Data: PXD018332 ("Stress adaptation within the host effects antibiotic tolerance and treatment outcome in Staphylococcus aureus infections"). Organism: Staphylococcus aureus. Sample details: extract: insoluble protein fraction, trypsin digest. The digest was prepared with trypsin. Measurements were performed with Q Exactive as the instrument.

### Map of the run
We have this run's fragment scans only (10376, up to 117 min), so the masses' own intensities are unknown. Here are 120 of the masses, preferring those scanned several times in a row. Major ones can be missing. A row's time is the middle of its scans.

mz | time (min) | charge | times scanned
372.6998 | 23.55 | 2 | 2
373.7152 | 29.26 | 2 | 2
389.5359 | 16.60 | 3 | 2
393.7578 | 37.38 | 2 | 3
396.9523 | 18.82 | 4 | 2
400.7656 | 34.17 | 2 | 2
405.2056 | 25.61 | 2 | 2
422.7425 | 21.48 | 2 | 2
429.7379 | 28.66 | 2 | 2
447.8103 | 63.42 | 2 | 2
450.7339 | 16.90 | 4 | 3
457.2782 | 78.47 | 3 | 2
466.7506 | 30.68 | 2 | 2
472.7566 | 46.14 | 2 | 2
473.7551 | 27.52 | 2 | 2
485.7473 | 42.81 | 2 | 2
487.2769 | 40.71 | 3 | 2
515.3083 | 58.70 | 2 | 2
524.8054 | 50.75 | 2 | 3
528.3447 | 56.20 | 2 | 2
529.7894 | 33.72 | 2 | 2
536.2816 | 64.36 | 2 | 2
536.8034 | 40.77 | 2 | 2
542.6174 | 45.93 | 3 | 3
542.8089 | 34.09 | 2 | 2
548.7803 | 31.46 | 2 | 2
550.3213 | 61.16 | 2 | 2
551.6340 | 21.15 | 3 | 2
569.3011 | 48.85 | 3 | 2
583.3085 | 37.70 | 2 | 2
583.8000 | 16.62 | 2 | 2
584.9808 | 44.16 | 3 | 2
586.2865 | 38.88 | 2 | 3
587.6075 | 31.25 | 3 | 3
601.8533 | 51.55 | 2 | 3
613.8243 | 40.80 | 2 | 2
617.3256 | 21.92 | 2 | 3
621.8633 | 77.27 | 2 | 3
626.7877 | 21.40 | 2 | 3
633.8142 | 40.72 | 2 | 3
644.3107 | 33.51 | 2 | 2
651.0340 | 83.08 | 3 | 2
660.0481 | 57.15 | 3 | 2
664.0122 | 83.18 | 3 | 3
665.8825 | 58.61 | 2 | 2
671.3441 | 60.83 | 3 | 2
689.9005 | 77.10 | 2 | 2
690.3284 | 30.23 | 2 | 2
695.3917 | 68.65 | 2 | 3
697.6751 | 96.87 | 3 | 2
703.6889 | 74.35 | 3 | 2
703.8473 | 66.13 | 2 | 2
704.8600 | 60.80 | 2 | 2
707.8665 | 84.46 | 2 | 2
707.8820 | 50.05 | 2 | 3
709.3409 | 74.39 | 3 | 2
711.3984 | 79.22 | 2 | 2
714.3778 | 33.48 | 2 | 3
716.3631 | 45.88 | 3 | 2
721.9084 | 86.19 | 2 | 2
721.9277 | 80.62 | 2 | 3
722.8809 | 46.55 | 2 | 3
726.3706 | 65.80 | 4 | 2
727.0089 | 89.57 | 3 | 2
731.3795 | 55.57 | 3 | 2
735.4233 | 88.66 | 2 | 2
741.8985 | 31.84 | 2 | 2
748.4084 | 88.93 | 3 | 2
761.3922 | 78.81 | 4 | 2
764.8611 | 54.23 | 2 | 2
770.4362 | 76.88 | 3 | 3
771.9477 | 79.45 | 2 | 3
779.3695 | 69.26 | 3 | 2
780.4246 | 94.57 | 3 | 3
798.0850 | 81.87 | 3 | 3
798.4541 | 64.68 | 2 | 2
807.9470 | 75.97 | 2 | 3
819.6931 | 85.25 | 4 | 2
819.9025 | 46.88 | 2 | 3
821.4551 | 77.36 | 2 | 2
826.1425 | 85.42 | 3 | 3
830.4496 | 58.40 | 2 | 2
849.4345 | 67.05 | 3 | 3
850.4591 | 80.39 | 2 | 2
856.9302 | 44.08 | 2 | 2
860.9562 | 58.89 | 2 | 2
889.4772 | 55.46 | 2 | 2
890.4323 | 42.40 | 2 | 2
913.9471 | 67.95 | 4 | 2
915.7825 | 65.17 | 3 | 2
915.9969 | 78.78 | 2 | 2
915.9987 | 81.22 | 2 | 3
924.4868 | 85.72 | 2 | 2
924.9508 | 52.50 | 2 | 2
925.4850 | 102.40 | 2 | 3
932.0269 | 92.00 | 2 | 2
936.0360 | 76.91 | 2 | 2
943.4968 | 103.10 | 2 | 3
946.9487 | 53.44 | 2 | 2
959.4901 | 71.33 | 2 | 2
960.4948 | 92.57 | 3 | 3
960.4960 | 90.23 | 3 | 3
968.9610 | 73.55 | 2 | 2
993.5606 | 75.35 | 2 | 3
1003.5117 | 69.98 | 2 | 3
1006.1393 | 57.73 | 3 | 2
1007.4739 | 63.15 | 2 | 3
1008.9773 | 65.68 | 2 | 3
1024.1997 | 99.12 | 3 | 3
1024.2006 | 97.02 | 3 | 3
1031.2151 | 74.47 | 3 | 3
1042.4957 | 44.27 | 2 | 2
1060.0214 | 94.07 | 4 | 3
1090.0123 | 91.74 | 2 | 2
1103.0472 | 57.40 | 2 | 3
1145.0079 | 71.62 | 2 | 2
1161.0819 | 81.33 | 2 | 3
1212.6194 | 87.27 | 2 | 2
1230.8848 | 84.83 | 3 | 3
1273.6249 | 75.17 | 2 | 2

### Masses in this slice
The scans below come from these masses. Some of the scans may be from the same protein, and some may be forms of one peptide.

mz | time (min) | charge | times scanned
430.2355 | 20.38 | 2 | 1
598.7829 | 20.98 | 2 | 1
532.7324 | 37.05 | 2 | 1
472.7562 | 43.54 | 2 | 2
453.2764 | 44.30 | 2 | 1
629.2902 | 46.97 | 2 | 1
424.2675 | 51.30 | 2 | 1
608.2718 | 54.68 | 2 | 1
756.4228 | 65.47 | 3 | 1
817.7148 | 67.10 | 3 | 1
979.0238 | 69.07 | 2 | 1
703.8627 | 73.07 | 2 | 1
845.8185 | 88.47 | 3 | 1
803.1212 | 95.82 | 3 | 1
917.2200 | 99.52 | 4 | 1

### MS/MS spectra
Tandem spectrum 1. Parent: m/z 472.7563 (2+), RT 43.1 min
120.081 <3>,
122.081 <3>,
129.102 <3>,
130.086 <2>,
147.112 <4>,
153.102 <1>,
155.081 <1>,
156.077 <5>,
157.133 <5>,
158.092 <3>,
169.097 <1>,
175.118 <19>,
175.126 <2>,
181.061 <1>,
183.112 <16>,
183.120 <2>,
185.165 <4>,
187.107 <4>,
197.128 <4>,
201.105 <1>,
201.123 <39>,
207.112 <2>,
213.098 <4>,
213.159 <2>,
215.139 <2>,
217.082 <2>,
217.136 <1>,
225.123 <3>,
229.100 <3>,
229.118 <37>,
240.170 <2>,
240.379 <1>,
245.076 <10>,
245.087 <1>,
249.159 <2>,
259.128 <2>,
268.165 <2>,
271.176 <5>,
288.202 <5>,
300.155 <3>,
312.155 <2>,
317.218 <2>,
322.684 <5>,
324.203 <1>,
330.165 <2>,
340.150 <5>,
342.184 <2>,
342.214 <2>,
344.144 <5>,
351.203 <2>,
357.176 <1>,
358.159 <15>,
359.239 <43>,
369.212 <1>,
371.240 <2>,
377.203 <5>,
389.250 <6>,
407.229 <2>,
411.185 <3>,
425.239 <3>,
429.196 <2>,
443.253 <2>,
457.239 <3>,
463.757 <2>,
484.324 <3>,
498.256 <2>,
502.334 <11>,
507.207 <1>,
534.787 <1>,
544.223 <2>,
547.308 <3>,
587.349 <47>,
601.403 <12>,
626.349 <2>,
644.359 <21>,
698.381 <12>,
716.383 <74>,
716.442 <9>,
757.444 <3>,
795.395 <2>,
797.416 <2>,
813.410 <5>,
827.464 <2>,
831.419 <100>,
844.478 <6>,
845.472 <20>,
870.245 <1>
Assigned peaks: y1 175.12, y2 288.20, y3 359.24, y5 587.35, y7 831.42, b2 229.12, b3 358.16, y1-NH3 158.09, y2-NH3 271.18, y3-NH3 342.21, y4-NH3 457.24, y6-H2O 698.38, y7-H2O 813.41, b3-H2O 340.15, a2 201.12, a3 330.17, int. DE-CO 217.08, int. DE 245.08, int. LDA 300.16, int. ELDA 429.20
Best match: LDELDALR
Confidence in the match: 99%
Source protein: 5-methyltetrahydropteroyltriglutamate--homocysteine methyltransferase (metE, P65342)

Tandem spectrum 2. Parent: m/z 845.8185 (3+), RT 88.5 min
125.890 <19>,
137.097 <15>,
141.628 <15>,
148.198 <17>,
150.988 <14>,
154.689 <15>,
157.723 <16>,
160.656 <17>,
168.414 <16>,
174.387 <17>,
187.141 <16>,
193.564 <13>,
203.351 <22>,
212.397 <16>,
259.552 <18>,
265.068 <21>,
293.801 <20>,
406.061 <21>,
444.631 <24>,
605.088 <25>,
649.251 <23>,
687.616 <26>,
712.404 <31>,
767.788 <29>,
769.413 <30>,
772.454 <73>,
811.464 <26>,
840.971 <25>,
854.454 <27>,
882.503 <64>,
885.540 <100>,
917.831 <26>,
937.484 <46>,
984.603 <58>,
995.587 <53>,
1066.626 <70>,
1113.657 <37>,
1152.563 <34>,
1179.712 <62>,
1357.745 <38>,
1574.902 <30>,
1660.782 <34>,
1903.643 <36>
Assigned peaks: y8 772.45, y9 885.54, y10 984.60, y11 1113.66, b7 811.46, b8 882.50, b9 995.59, b10 1066.63, b11 1179.71
Best match: KVVQDQIALAINEEVLALEAAGIK
Confidence in the match: 90%
Source protein: 5-methyltetrahydropteroyltriglutamate--homocysteine methyltransferase (metE, P65342)

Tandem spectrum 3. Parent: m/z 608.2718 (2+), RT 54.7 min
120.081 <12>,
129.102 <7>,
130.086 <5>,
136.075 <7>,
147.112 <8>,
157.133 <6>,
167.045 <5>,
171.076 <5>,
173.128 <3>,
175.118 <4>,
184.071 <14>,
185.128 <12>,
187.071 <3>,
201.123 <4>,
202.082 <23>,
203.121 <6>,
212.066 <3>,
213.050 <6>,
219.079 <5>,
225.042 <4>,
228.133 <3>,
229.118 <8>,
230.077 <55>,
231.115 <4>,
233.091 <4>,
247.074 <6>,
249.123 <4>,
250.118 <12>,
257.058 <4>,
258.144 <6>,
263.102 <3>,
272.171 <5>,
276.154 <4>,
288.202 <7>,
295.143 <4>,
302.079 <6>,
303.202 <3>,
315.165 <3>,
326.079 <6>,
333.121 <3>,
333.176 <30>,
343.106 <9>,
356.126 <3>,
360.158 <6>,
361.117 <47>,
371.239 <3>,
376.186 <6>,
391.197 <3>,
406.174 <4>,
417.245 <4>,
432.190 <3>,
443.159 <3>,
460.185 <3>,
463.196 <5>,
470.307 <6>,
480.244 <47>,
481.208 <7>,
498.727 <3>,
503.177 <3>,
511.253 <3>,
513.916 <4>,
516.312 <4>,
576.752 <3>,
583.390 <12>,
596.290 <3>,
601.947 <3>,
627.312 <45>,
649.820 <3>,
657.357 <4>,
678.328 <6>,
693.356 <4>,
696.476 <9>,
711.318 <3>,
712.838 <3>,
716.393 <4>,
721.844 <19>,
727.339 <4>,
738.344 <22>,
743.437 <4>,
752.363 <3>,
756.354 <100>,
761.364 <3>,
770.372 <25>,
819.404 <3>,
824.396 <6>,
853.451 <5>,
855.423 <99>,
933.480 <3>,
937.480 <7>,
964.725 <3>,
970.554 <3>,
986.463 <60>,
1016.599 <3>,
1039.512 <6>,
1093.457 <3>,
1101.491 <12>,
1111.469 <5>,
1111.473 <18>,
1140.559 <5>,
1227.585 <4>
Assigned peaks: y1 147.11, y2 276.15, y3 333.18, y4 480.24, y5 627.31, y6 756.35, y7 855.42, y8 986.46, y9 1101.49, b2 230.08, b3 361.12, b4 460.19, y1-H2O 129.10, y1-NH3 130.09, y2-H2O 258.14, y3-H2O 315.17, y6-H2O 738.34, b2-H2O 212.07, b2-NH3 213.05, b3-H2O 343.11, b4-NH3 443.16, a2 202.08, a3 333.12, a4 432.19, int. GE 187.07, int. VE-CO 201.12, int. MV-CO 203.12, int. DM-CO 219.08, int. VE 229.12, int. MV 231.12, int. DM 247.07, int. FF 295.14, int. MVE 360.16, int. VEF 376.19, int. EFFG 481.21, immonium F 120.08
Best match: NDMVEFFGEK
Confidence in the match: 99%
Source protein: 5-methyltetrahydropteroyltriglutamate--homocysteine methyltransferase (metE, P65342)

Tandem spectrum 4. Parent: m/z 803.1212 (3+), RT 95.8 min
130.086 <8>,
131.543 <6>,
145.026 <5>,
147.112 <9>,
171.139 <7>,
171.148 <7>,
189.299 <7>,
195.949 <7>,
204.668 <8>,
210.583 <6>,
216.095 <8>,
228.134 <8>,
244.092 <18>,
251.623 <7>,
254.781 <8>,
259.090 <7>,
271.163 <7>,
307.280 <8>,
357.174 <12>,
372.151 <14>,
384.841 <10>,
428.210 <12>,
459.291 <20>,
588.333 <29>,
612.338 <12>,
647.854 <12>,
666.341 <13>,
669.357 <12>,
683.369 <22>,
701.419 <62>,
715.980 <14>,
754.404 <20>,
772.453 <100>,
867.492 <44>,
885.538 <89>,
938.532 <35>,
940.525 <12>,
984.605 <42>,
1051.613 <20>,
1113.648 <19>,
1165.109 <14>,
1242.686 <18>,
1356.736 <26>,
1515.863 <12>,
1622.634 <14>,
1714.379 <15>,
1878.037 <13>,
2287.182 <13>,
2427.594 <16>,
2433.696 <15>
Compared with scan 2, this peptide measures about 128.09 Da lighter. The peaks in common include scan 2's y8, y9, y10 and y11. Shifted by that mass: that scan's b7 to 683.37 (b6 here), b8 to 754.40 (b7 here), b9 to 867.49 (b8 here), b10 to 938.53 (b9 here), b11 to 1051.61 (b10 here).
Assigned peaks: y1 147.11, y5 459.29, y6 588.33, y7 701.42, y8 772.45, y9 885.54, y10 984.61, y11 1113.65, y12 1242.69, y13 1356.74, b6 683.37, b7 754.40, b8 867.49, b9 938.53, b10 1051.61, y1-NH3 130.09, b6-NH3 666.34, a2 171.15, int. QD-CO 216.10, int. VQ 228.13, int. QD 244.09, int. EE 259.09, int. DQI 357.17, int. QDQ 372.15, int. DQIA 428.21
Best match: VVQDQIALAINEEVLALEAAGIK
Confidence in the match: 99%
Source protein: 5-methyltetrahydropteroyltriglutamate--homocysteine methyltransferase (metE, P65342)

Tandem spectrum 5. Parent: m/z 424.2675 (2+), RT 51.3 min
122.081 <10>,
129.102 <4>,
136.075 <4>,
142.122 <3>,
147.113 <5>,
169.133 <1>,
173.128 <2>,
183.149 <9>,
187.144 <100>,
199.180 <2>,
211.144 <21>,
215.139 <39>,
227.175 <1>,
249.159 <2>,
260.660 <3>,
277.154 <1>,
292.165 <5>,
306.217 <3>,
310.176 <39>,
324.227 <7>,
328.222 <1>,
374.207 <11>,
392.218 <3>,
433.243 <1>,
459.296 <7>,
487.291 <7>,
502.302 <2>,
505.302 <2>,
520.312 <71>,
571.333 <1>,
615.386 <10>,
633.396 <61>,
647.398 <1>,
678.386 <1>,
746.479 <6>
Assigned peaks: y1 147.11, y2 310.18, y4 520.31, y4^2+ 260.66, y5 633.40, y6 746.48, b2 215.14, b3 328.22, y1-H2O 129.10, y2-H2O 292.17, y4-H2O 502.30, a2 187.14, int. LP-CO 183.15, int. LL-CO 199.18, int. LP 211.14, int. LL 227.18, int. LY-CO 249.16, int. LY 277.15, int. LLP 324.23, int. PLY 374.21, int. LPLY 487.29, immonium Y 136.08
Best match: TLLPLYK
Confidence in the match: 99%
Source protein: 5-methyltetrahydropteroyltriglutamate--homocysteine methyltransferase (metE, P65342)

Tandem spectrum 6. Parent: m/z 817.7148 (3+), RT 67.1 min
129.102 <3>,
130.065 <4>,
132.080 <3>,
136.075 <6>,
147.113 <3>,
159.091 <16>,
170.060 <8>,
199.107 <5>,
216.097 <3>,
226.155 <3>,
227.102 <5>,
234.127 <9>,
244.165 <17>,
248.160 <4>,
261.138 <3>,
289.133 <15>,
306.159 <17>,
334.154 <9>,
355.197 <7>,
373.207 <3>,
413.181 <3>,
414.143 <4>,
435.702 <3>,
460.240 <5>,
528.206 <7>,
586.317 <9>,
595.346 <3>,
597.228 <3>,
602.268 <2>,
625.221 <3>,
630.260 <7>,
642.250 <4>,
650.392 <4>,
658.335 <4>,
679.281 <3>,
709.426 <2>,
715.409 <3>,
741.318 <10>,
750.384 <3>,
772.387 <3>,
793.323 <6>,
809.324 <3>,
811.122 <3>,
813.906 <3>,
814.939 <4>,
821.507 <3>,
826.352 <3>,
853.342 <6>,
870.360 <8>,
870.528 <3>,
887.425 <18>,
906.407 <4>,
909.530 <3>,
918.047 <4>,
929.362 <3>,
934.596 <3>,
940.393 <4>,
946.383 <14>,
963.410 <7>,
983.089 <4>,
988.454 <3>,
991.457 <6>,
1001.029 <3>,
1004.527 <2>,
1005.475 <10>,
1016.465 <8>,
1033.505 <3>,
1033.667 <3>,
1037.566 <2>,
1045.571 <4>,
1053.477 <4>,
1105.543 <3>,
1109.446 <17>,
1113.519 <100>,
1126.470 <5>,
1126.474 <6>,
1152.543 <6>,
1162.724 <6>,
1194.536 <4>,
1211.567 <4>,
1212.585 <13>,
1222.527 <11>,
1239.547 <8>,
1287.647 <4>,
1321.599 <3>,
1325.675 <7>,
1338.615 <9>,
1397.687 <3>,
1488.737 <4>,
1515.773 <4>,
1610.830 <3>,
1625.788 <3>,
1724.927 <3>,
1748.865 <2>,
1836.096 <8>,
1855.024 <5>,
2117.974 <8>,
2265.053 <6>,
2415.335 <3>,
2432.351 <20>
Assigned peaks: y1 147.11, y2 244.17, y3 373.21, y5 586.32, y7 887.43, y8 1016.47, y9 1113.52, y10 1212.59, y11 1325.68, y12 1488.74, y13 1625.79, y17 2117.97, y18 2265.05, b2 334.15, b6 826.35, b7 963.41, b8 1126.47, b9 1239.55, b10 1338.62, y1-H2O 129.10, y2-H2O 226.16, y3-H2O 355.20, y7-NH3^2+ 435.70, b6-NH3 809.32, b7-NH3 946.38, b8-NH3 1109.45, b9-NH3 1222.53, b10-NH3 1321.60, a2 306.16, a9 1211.57, int. PE-CO 199.11, int. NT 216.10, int. PE 227.10, int. PEW 413.18, int. PEWD 528.21, int. PEWDN 642.25, int. PEWDNV 741.32, immonium Y 136.08, immonium W 159.09
Best match: WFNTNYHYIVPEWDNVEPK
Confidence in the match: 99%
Source protein: 5-methyltetrahydropteroyltriglutamate--homocysteine methyltransferase (metE, P65342)
Further peaks fit a co-eluting peptide: QDQNKPLPVEHQVLIIYALTK [z=3] - y2 248.16, y5 595.35, y7 821.51, y8 934.60, y9 1033.67

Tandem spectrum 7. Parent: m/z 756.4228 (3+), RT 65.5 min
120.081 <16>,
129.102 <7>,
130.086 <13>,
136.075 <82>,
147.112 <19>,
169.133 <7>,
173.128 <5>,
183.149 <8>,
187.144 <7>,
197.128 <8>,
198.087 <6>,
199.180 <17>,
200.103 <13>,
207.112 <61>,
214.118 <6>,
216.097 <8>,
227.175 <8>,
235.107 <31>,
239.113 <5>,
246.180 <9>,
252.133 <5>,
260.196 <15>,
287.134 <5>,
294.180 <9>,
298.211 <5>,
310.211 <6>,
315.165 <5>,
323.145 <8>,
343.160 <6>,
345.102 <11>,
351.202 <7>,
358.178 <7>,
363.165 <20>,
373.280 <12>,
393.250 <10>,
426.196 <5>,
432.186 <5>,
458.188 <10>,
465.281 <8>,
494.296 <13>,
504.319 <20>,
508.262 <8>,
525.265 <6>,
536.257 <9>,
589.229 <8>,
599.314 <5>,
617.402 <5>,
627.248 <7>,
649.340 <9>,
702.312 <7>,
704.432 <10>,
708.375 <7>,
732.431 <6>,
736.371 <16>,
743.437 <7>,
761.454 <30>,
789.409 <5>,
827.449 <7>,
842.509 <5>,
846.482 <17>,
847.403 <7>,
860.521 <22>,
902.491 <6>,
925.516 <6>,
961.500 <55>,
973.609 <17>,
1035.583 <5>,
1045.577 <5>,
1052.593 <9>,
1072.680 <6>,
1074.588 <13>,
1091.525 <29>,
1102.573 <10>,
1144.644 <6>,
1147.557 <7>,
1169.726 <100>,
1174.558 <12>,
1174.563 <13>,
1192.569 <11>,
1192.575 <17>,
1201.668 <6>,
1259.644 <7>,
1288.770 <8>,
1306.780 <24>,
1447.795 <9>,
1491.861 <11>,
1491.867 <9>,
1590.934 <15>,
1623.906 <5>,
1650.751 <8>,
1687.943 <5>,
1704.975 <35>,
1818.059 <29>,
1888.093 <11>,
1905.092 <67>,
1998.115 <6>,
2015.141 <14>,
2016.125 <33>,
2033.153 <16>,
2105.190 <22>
Assigned peaks: y1 147.11, y2 246.18, y3 393.25, y3^2+ 197.13, y4 494.30, y6 704.43, y7 761.45, y8 860.52, y9 973.61, y10 1072.68, y11 1169.73, y12 1306.78, y14 1491.87, y15 1590.93, y16 1704.98, y17 1818.06, y18 1905.09, y19 2033.15, y20^2+ 1052.59, b2 235.11, b3 363.17, y1-H2O 129.10, y1-NH3 130.09, y7-H2O 743.44, y8-H2O 842.51, y12-H2O 1288.77, y16-NH3 1687.94, y19-H2O 2015.14, y19-NH3 2016.13, b4-H2O 432.19, a2 207.11, int. QS-H2O 198.09, int. AQ 200.10, int. NV 214.12, int. QS 216.10, int. AQS 287.13, int. PVI 310.21, int. SLN 315.17, int. NAH 323.15, immonium F 120.08, immonium Y 136.08
Best match: YAQSLNVNAHPVIVGPITFVK
Confidence in the match: 99%
Source protein: 5-methyltetrahydropteroyltriglutamate--homocysteine methyltransferase (metE, P65342)

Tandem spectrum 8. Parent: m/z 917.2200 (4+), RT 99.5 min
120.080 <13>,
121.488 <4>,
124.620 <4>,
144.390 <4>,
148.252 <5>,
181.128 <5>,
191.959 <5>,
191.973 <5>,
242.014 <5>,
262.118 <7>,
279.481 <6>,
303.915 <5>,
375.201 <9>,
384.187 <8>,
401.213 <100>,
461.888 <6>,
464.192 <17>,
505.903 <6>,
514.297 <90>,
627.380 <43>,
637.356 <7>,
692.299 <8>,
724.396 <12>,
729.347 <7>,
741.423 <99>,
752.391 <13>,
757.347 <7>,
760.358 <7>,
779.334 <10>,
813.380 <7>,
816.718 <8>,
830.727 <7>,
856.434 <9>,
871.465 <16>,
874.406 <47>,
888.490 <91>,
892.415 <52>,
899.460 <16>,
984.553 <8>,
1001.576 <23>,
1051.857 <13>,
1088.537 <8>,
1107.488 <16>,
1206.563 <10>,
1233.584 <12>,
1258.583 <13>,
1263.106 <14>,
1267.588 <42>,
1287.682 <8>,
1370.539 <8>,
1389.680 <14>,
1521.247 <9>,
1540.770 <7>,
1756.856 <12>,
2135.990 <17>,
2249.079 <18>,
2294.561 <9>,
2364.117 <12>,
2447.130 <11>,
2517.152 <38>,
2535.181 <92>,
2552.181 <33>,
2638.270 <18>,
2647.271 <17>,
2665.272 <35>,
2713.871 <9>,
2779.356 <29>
Assigned peaks: y3 401.21, y4 514.30, y5 627.38, y6 741.42, y7 888.49, y8 1001.58, b3 464.19, b5 692.30, b6 779.33, b7 892.42, b9 1088.54, b18 2135.99, b19 2249.08, b20 2364.12, b22 2552.18, b23 2665.27, b24^2+ 1389.68, y3-NH3 384.19, y6-NH3 724.40, y7-NH3 871.47, y8-NH3 984.55, b7-H2O 874.41, b21-H2O 2447.13, b22-H2O^2+ 1267.59, b23-H2O 2647.27, int. FN 262.12, int. LFN 375.20, immonium F 120.08
Best match: YYHLDSIPVGDFSLYDHILDTSLLFNIIPER
Confidence in the match: 99%
Source protein: 5-methyltetrahydropteroyltriglutamate--homocysteine methyltransferase (metE, P65342)

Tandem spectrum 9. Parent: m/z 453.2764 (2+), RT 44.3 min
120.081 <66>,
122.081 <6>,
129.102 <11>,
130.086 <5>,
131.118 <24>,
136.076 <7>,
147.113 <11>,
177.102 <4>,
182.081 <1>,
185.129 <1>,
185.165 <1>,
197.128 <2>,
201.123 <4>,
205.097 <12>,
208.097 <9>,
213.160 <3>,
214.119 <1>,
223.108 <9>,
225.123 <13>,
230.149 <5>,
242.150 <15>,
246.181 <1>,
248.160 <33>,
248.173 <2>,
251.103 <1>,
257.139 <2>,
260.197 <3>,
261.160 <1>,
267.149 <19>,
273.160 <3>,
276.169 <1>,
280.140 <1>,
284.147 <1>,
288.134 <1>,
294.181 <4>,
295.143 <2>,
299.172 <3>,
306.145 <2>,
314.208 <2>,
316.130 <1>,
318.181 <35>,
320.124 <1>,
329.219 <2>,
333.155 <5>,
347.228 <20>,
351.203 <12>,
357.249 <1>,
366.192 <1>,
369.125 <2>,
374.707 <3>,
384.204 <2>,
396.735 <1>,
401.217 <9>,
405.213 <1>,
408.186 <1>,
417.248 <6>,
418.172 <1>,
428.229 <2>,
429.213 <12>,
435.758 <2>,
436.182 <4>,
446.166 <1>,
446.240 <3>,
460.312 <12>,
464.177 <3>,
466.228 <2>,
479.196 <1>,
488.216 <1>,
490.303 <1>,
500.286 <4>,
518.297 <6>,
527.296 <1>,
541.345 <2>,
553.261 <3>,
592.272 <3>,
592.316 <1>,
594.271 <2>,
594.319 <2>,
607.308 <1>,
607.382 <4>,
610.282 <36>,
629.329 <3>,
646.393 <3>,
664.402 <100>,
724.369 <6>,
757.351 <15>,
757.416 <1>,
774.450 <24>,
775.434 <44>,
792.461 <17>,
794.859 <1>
Assigned peaks: y1 147.11, y2 248.16, y3 347.23, y4 460.31, y5 607.38, y6 664.40, y7 792.46, y7^2+ 396.74, b2 242.15, b3 299.17, b4 446.24, y1-H2O 129.10, y1-NH3 130.09, y2-H2O 230.15, y3-H2O 329.22, y6-H2O 646.39, y7-H2O 774.45, y7-NH3 775.43, b2-NH3 225.12, b4-H2O 428.23, b4-NH3 429.21, int. GF-CO 177.10, int. LV-CO 185.17, int. VT 201.12, int. GF 205.10, int. LV 213.16, int. FL 261.16, int. LVT 314.21, int. GFL 318.18, int. QGF 333.16, int. GFLV 417.25, immonium F 120.08
Best match: LQGFLVTK
Confidence in the match: 99%
Source protein: 5-methyltetrahydropteroyltriglutamate--homocysteine methyltransferase (metE, P65342)
Further peaks fit a co-eluting peptide: FFGSDGFK [z=2] - y2 294.18, b2 295.14, y3 351.20, y4 466.23, y5 553.26, y6 610.28, y7 757.35

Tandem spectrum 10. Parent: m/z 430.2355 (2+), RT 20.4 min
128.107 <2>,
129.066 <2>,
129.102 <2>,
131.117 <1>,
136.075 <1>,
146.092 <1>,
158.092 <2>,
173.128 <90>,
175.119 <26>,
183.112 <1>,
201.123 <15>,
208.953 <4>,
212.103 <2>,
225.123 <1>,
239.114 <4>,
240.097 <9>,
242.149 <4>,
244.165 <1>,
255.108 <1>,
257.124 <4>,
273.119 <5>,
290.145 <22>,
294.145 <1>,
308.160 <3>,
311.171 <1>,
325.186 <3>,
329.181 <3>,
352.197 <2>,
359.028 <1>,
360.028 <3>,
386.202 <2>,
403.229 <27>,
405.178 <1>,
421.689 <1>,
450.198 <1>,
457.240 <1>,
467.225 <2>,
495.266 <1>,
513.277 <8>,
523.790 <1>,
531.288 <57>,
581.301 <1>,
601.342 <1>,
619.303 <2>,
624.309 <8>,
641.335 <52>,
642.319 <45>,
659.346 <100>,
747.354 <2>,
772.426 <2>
Assigned peaks: y1 175.12, y2 290.15, y3 403.23, y4 531.29, y5 659.35, y6 772.43, b2 201.12, b3 329.18, b4 457.24, y1-NH3 158.09, y2-NH3 273.12, y3-NH3 386.20, y4-H2O 513.28, y5-H2O 641.34, y5-NH3 642.32, b2-H2O 183.11, b3-H2O 311.17, a2 173.13, int. LQ 242.15, int. QQ 257.12
Best match: SLQQIDR
Confidence in the match: 99%
Source protein: 5-methyltetrahydropteroyltriglutamate--homocysteine methyltransferase (metE, P65342)

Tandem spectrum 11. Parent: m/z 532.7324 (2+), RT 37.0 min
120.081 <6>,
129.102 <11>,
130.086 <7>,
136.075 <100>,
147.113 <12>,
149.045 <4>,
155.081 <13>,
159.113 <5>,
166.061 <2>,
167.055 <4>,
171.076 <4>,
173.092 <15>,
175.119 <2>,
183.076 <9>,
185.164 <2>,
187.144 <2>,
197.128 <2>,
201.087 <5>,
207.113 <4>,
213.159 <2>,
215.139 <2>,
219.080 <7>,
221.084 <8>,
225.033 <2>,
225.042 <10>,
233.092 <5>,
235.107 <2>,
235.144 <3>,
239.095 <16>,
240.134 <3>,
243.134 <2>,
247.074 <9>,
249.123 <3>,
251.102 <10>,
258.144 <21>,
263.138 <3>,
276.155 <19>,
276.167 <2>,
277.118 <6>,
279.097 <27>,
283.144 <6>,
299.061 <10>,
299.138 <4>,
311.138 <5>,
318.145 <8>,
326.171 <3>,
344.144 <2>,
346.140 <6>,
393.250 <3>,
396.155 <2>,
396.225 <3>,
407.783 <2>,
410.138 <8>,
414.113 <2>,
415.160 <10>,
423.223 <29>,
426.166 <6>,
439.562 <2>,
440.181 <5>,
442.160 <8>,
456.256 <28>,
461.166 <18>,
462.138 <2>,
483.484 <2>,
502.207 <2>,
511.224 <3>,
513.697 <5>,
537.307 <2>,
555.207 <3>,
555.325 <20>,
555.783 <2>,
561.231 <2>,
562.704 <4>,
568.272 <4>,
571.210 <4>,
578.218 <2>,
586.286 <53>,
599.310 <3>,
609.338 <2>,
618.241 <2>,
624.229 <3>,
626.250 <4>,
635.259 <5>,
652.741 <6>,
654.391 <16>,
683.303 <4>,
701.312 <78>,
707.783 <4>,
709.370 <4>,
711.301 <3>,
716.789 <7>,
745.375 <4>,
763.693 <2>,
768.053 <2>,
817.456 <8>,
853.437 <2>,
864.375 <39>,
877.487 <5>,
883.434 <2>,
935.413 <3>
Assigned peaks: y1 147.11, y2 276.16, y3 423.22, y4 586.29, y5 701.31, y6 864.38, y7 935.41, b2 201.09, y1-H2O 129.10, y1-NH3 130.09, y2-H2O 258.14, y4-H2O 568.27, y5-H2O 683.30, b2-H2O 183.08, b3-H2O 346.14, b4-H2O 461.17, b5-H2O 624.23, a2 173.09, int. AY-CO 207.11, int. AY 235.11, int. FE-CO 249.12, int. YD-CO 251.10, int. FE 277.12, int. YD 279.10, int. YF-CO 283.14, int. YF 311.14, int. DYF 426.17, int. YFE 440.18, int. YDY 442.16, int. DYFE 555.21, immonium F 120.08, immonium Y 136.08
Best match: EAYDYFEK
Confidence in the match: 99%
Source protein: 5-methyltetrahydropteroyltriglutamate--homocysteine methyltransferase (metE, P65342)

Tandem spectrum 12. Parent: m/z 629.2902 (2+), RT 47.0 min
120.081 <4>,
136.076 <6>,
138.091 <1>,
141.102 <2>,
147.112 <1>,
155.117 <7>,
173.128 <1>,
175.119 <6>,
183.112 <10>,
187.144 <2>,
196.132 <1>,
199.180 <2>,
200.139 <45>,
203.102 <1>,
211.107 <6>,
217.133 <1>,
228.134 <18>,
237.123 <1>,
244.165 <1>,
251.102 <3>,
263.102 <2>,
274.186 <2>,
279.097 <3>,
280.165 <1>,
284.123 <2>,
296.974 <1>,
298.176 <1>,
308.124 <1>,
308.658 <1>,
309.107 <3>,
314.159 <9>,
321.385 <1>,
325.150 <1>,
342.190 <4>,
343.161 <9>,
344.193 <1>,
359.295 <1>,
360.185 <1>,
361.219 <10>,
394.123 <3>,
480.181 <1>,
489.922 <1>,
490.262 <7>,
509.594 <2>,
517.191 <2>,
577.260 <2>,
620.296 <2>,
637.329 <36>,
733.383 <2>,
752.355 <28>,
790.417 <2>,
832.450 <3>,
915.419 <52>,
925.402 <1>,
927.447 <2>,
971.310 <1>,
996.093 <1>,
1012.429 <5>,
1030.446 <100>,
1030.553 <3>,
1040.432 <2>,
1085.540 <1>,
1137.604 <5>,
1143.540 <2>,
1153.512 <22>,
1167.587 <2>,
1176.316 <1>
Assigned peaks: y1 175.12, y2 274.19, y3 361.22, y4 490.26, y5 637.33, y6 752.36, y7 915.42, y8 1030.45, y9 1143.54, b2 228.13, b3 343.16, y3-NH3 344.19, y8-H2O 1012.43, b2-NH3 211.11, b3-H2O 325.15, a2 200.14, int. DY-CO 251.10, int. DF 263.10, int. DY 279.10, int. DYD 394.12, immonium F 120.08, immonium Y 136.08
Best match: NLDYDFESVR
Confidence in the match: 99%
Source protein: 5-methyltetrahydropteroyltriglutamate--homocysteine methyltransferase (metE, P65342)

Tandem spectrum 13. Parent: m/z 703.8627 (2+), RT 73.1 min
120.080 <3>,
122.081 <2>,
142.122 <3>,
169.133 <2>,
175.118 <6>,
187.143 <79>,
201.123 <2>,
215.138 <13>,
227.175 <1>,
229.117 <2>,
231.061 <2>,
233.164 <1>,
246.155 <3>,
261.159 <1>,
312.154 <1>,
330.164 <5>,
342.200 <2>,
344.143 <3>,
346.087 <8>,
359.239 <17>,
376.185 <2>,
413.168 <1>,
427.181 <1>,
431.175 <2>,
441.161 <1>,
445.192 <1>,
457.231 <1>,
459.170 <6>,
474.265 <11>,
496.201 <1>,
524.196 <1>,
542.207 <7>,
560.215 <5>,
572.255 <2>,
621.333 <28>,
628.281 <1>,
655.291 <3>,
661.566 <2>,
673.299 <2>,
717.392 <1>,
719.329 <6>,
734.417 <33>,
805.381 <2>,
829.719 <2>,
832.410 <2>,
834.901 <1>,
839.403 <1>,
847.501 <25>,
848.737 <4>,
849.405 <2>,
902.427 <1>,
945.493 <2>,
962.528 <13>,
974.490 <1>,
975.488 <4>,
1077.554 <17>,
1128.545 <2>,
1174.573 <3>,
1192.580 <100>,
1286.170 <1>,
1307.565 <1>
Assigned peaks: y1 175.12, y2 246.16, y3 359.24, y4 474.27, y5 621.33, y6 734.42, y7 847.50, y8 962.53, y9 1077.55, y10 1192.58, b2 215.14, b3 330.16, b4 445.19, b5 560.22, b6 673.30, y6-NH3 717.39, y8-NH3 945.49, y10-H2O 1174.57, b3-H2O 312.15, b4-H2O 427.18, b5-H2O 542.21, b6-H2O 655.29, a2 187.14, int. ID-CO 201.12, int. LL 227.18, int. ID 229.12, int. DD 231.06, int. LF-CO 233.16, int. LF 261.16, int. DLL 342.20, int. IDD 344.14, int. DDD 346.09, int. LFD 376.19, int. DDLL 457.23, int. IDDD 459.17, immonium F 120.08
Best match: TIDDDLLFDIAR
Confidence in the match: 99%
Source protein: 5-methyltetrahydropteroyltriglutamate--homocysteine methyltransferase (metE, P65342)

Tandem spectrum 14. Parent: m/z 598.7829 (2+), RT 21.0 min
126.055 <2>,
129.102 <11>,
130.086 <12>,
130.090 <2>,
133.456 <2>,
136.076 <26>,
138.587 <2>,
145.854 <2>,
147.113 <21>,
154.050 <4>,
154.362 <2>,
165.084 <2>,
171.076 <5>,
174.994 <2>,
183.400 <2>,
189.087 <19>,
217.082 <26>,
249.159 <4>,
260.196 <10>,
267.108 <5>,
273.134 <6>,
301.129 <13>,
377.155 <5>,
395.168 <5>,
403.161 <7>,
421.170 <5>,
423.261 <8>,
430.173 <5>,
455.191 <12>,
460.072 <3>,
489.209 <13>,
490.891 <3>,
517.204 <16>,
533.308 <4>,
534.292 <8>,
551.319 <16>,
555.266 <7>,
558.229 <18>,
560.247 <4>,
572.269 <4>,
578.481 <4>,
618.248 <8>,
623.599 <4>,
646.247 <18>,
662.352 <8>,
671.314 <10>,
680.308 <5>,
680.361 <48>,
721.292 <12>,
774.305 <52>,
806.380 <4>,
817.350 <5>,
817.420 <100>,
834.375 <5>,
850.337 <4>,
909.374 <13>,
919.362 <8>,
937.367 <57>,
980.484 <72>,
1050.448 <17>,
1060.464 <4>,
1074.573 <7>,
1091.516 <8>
Assigned peaks: y1 147.11, y2 260.20, y3 423.26, y4 551.32, y5 680.36, y6 817.42, y7 980.48, y8^2+ 555.27, b2 217.08, b4 517.20, b5 646.25, b6 774.31, b7 937.37, b8 1050.45, y1-H2O 129.10, y1-NH3 130.09, y4-H2O 533.31, y4-NH3 534.29, y5-H2O 662.35, y8-H2O 1091.52, b7-H2O 919.36, a2 189.09, a4 489.21, a5 618.25, a7 909.37, int. HE 267.11, int. YH-CO 273.13, int. YH 301.13, int. HEQ-H2O 377.16, int. HEQ 395.17, int. EQY-H2O 403.16, int. EQY 421.17, int. EYH 430.17, int. YHEQ 558.23, immonium Y 136.08
Best match: SEYHEQYLK
Confidence in the match: 99%
Source protein: 5-methyltetrahydropteroyltriglutamate--homocysteine methyltransferase (metE, P65342)

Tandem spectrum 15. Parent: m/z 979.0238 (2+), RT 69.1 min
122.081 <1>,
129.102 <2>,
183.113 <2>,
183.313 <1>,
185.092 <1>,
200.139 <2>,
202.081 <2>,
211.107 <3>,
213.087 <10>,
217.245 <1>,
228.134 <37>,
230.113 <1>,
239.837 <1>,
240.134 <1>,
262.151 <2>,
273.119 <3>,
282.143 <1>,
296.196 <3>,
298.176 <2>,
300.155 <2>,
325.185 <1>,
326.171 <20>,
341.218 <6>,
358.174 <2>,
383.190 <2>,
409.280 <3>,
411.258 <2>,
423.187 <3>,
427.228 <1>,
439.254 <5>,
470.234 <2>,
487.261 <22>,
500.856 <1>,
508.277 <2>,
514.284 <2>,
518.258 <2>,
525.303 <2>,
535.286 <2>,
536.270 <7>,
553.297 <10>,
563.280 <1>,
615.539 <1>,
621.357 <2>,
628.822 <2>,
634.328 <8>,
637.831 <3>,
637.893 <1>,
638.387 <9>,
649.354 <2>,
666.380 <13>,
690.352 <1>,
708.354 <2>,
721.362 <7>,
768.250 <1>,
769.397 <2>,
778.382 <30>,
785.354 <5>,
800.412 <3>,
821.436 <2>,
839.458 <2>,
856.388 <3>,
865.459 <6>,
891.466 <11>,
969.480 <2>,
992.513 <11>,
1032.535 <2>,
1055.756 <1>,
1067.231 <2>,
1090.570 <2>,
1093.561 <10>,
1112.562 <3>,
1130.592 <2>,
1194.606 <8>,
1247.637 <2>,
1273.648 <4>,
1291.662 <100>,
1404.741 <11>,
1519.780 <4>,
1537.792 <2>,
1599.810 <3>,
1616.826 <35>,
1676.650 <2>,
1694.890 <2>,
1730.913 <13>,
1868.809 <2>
Assigned peaks: y2 262.15, y4 487.26, y5 634.33, y6 721.36, y7 778.38, y8 891.47, y9 992.51, y10 1093.56, y11 1194.61, y12 1291.66, y13 1404.74, y14 1519.78, y15 1616.83, y16^2+ 865.46, b2 228.13, b3 341.22, b5 553.30, b6 666.38, y4-NH3 470.23, y12-H2O 1273.65, y15-NH3 1599.81, b2-NH3 211.11, b5-H2O 535.29, b5-NH3 536.27, b6-NH3 649.35, a2 200.14, a5 525.30, a6 638.39, int. PD-CO 185.09, int. PD 213.09, int. PTT-H2O 282.14, int. PTT 300.16, int. NLP 325.19, int. LPD 326.17, int. LPDL 439.25, int. PTTTI 514.28
Best match: LNLPDLPTTTIGSFPQSR
Confidence in the match: 99%
Source protein: 5-methyltetrahydropteroyltriglutamate--homocysteine methyltransferase (metE, P65342)

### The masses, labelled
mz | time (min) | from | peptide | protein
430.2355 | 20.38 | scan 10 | SLQQIDR | metE
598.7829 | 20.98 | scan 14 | SEYHEQYLK | metE
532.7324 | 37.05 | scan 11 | EAYDYFEK | metE
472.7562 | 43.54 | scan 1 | LDELDALR | metE
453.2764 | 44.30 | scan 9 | LQGFLVTK | metE
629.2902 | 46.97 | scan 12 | NLDYDFESVR | metE
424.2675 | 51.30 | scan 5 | TLLPLYK | metE
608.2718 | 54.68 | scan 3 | NDMVEFFGEK | metE
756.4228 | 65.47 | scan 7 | YAQSLNVNAHPVIVGPITFVK | metE
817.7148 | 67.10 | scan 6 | WFNTNYHYIVPEWDNVEPK | metE
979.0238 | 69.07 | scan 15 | LNLPDLPTTTIGSFPQSR | metE
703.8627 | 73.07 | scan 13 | TIDDDLLFDIAR | metE
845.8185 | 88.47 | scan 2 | KVVQDQIALAINEEVLALEAAGIK | metE
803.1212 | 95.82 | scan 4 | VVQDQIALAINEEVLALEAAGIK | metE
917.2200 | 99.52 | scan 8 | YYHLDSIPVGDFSLYDHILDTSLLFNIIPER | metE

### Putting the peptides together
- Scans 1, 2, 3, 4, 5, 6, 7, 8, 9, 10, 11, 12, 13, 14 and 15: 15 peptides of 5-methyltetrahydropteroyltriglutamate--homocysteine methyltransferase (metE, P65342). These scans cover residues 54-84, 89-100, 113-131, 143-163, 178-184, 219-226, 348-355, 383-392, 410-427, 477-494, 560-583, 600-608 and 700-706 of its 742 residues.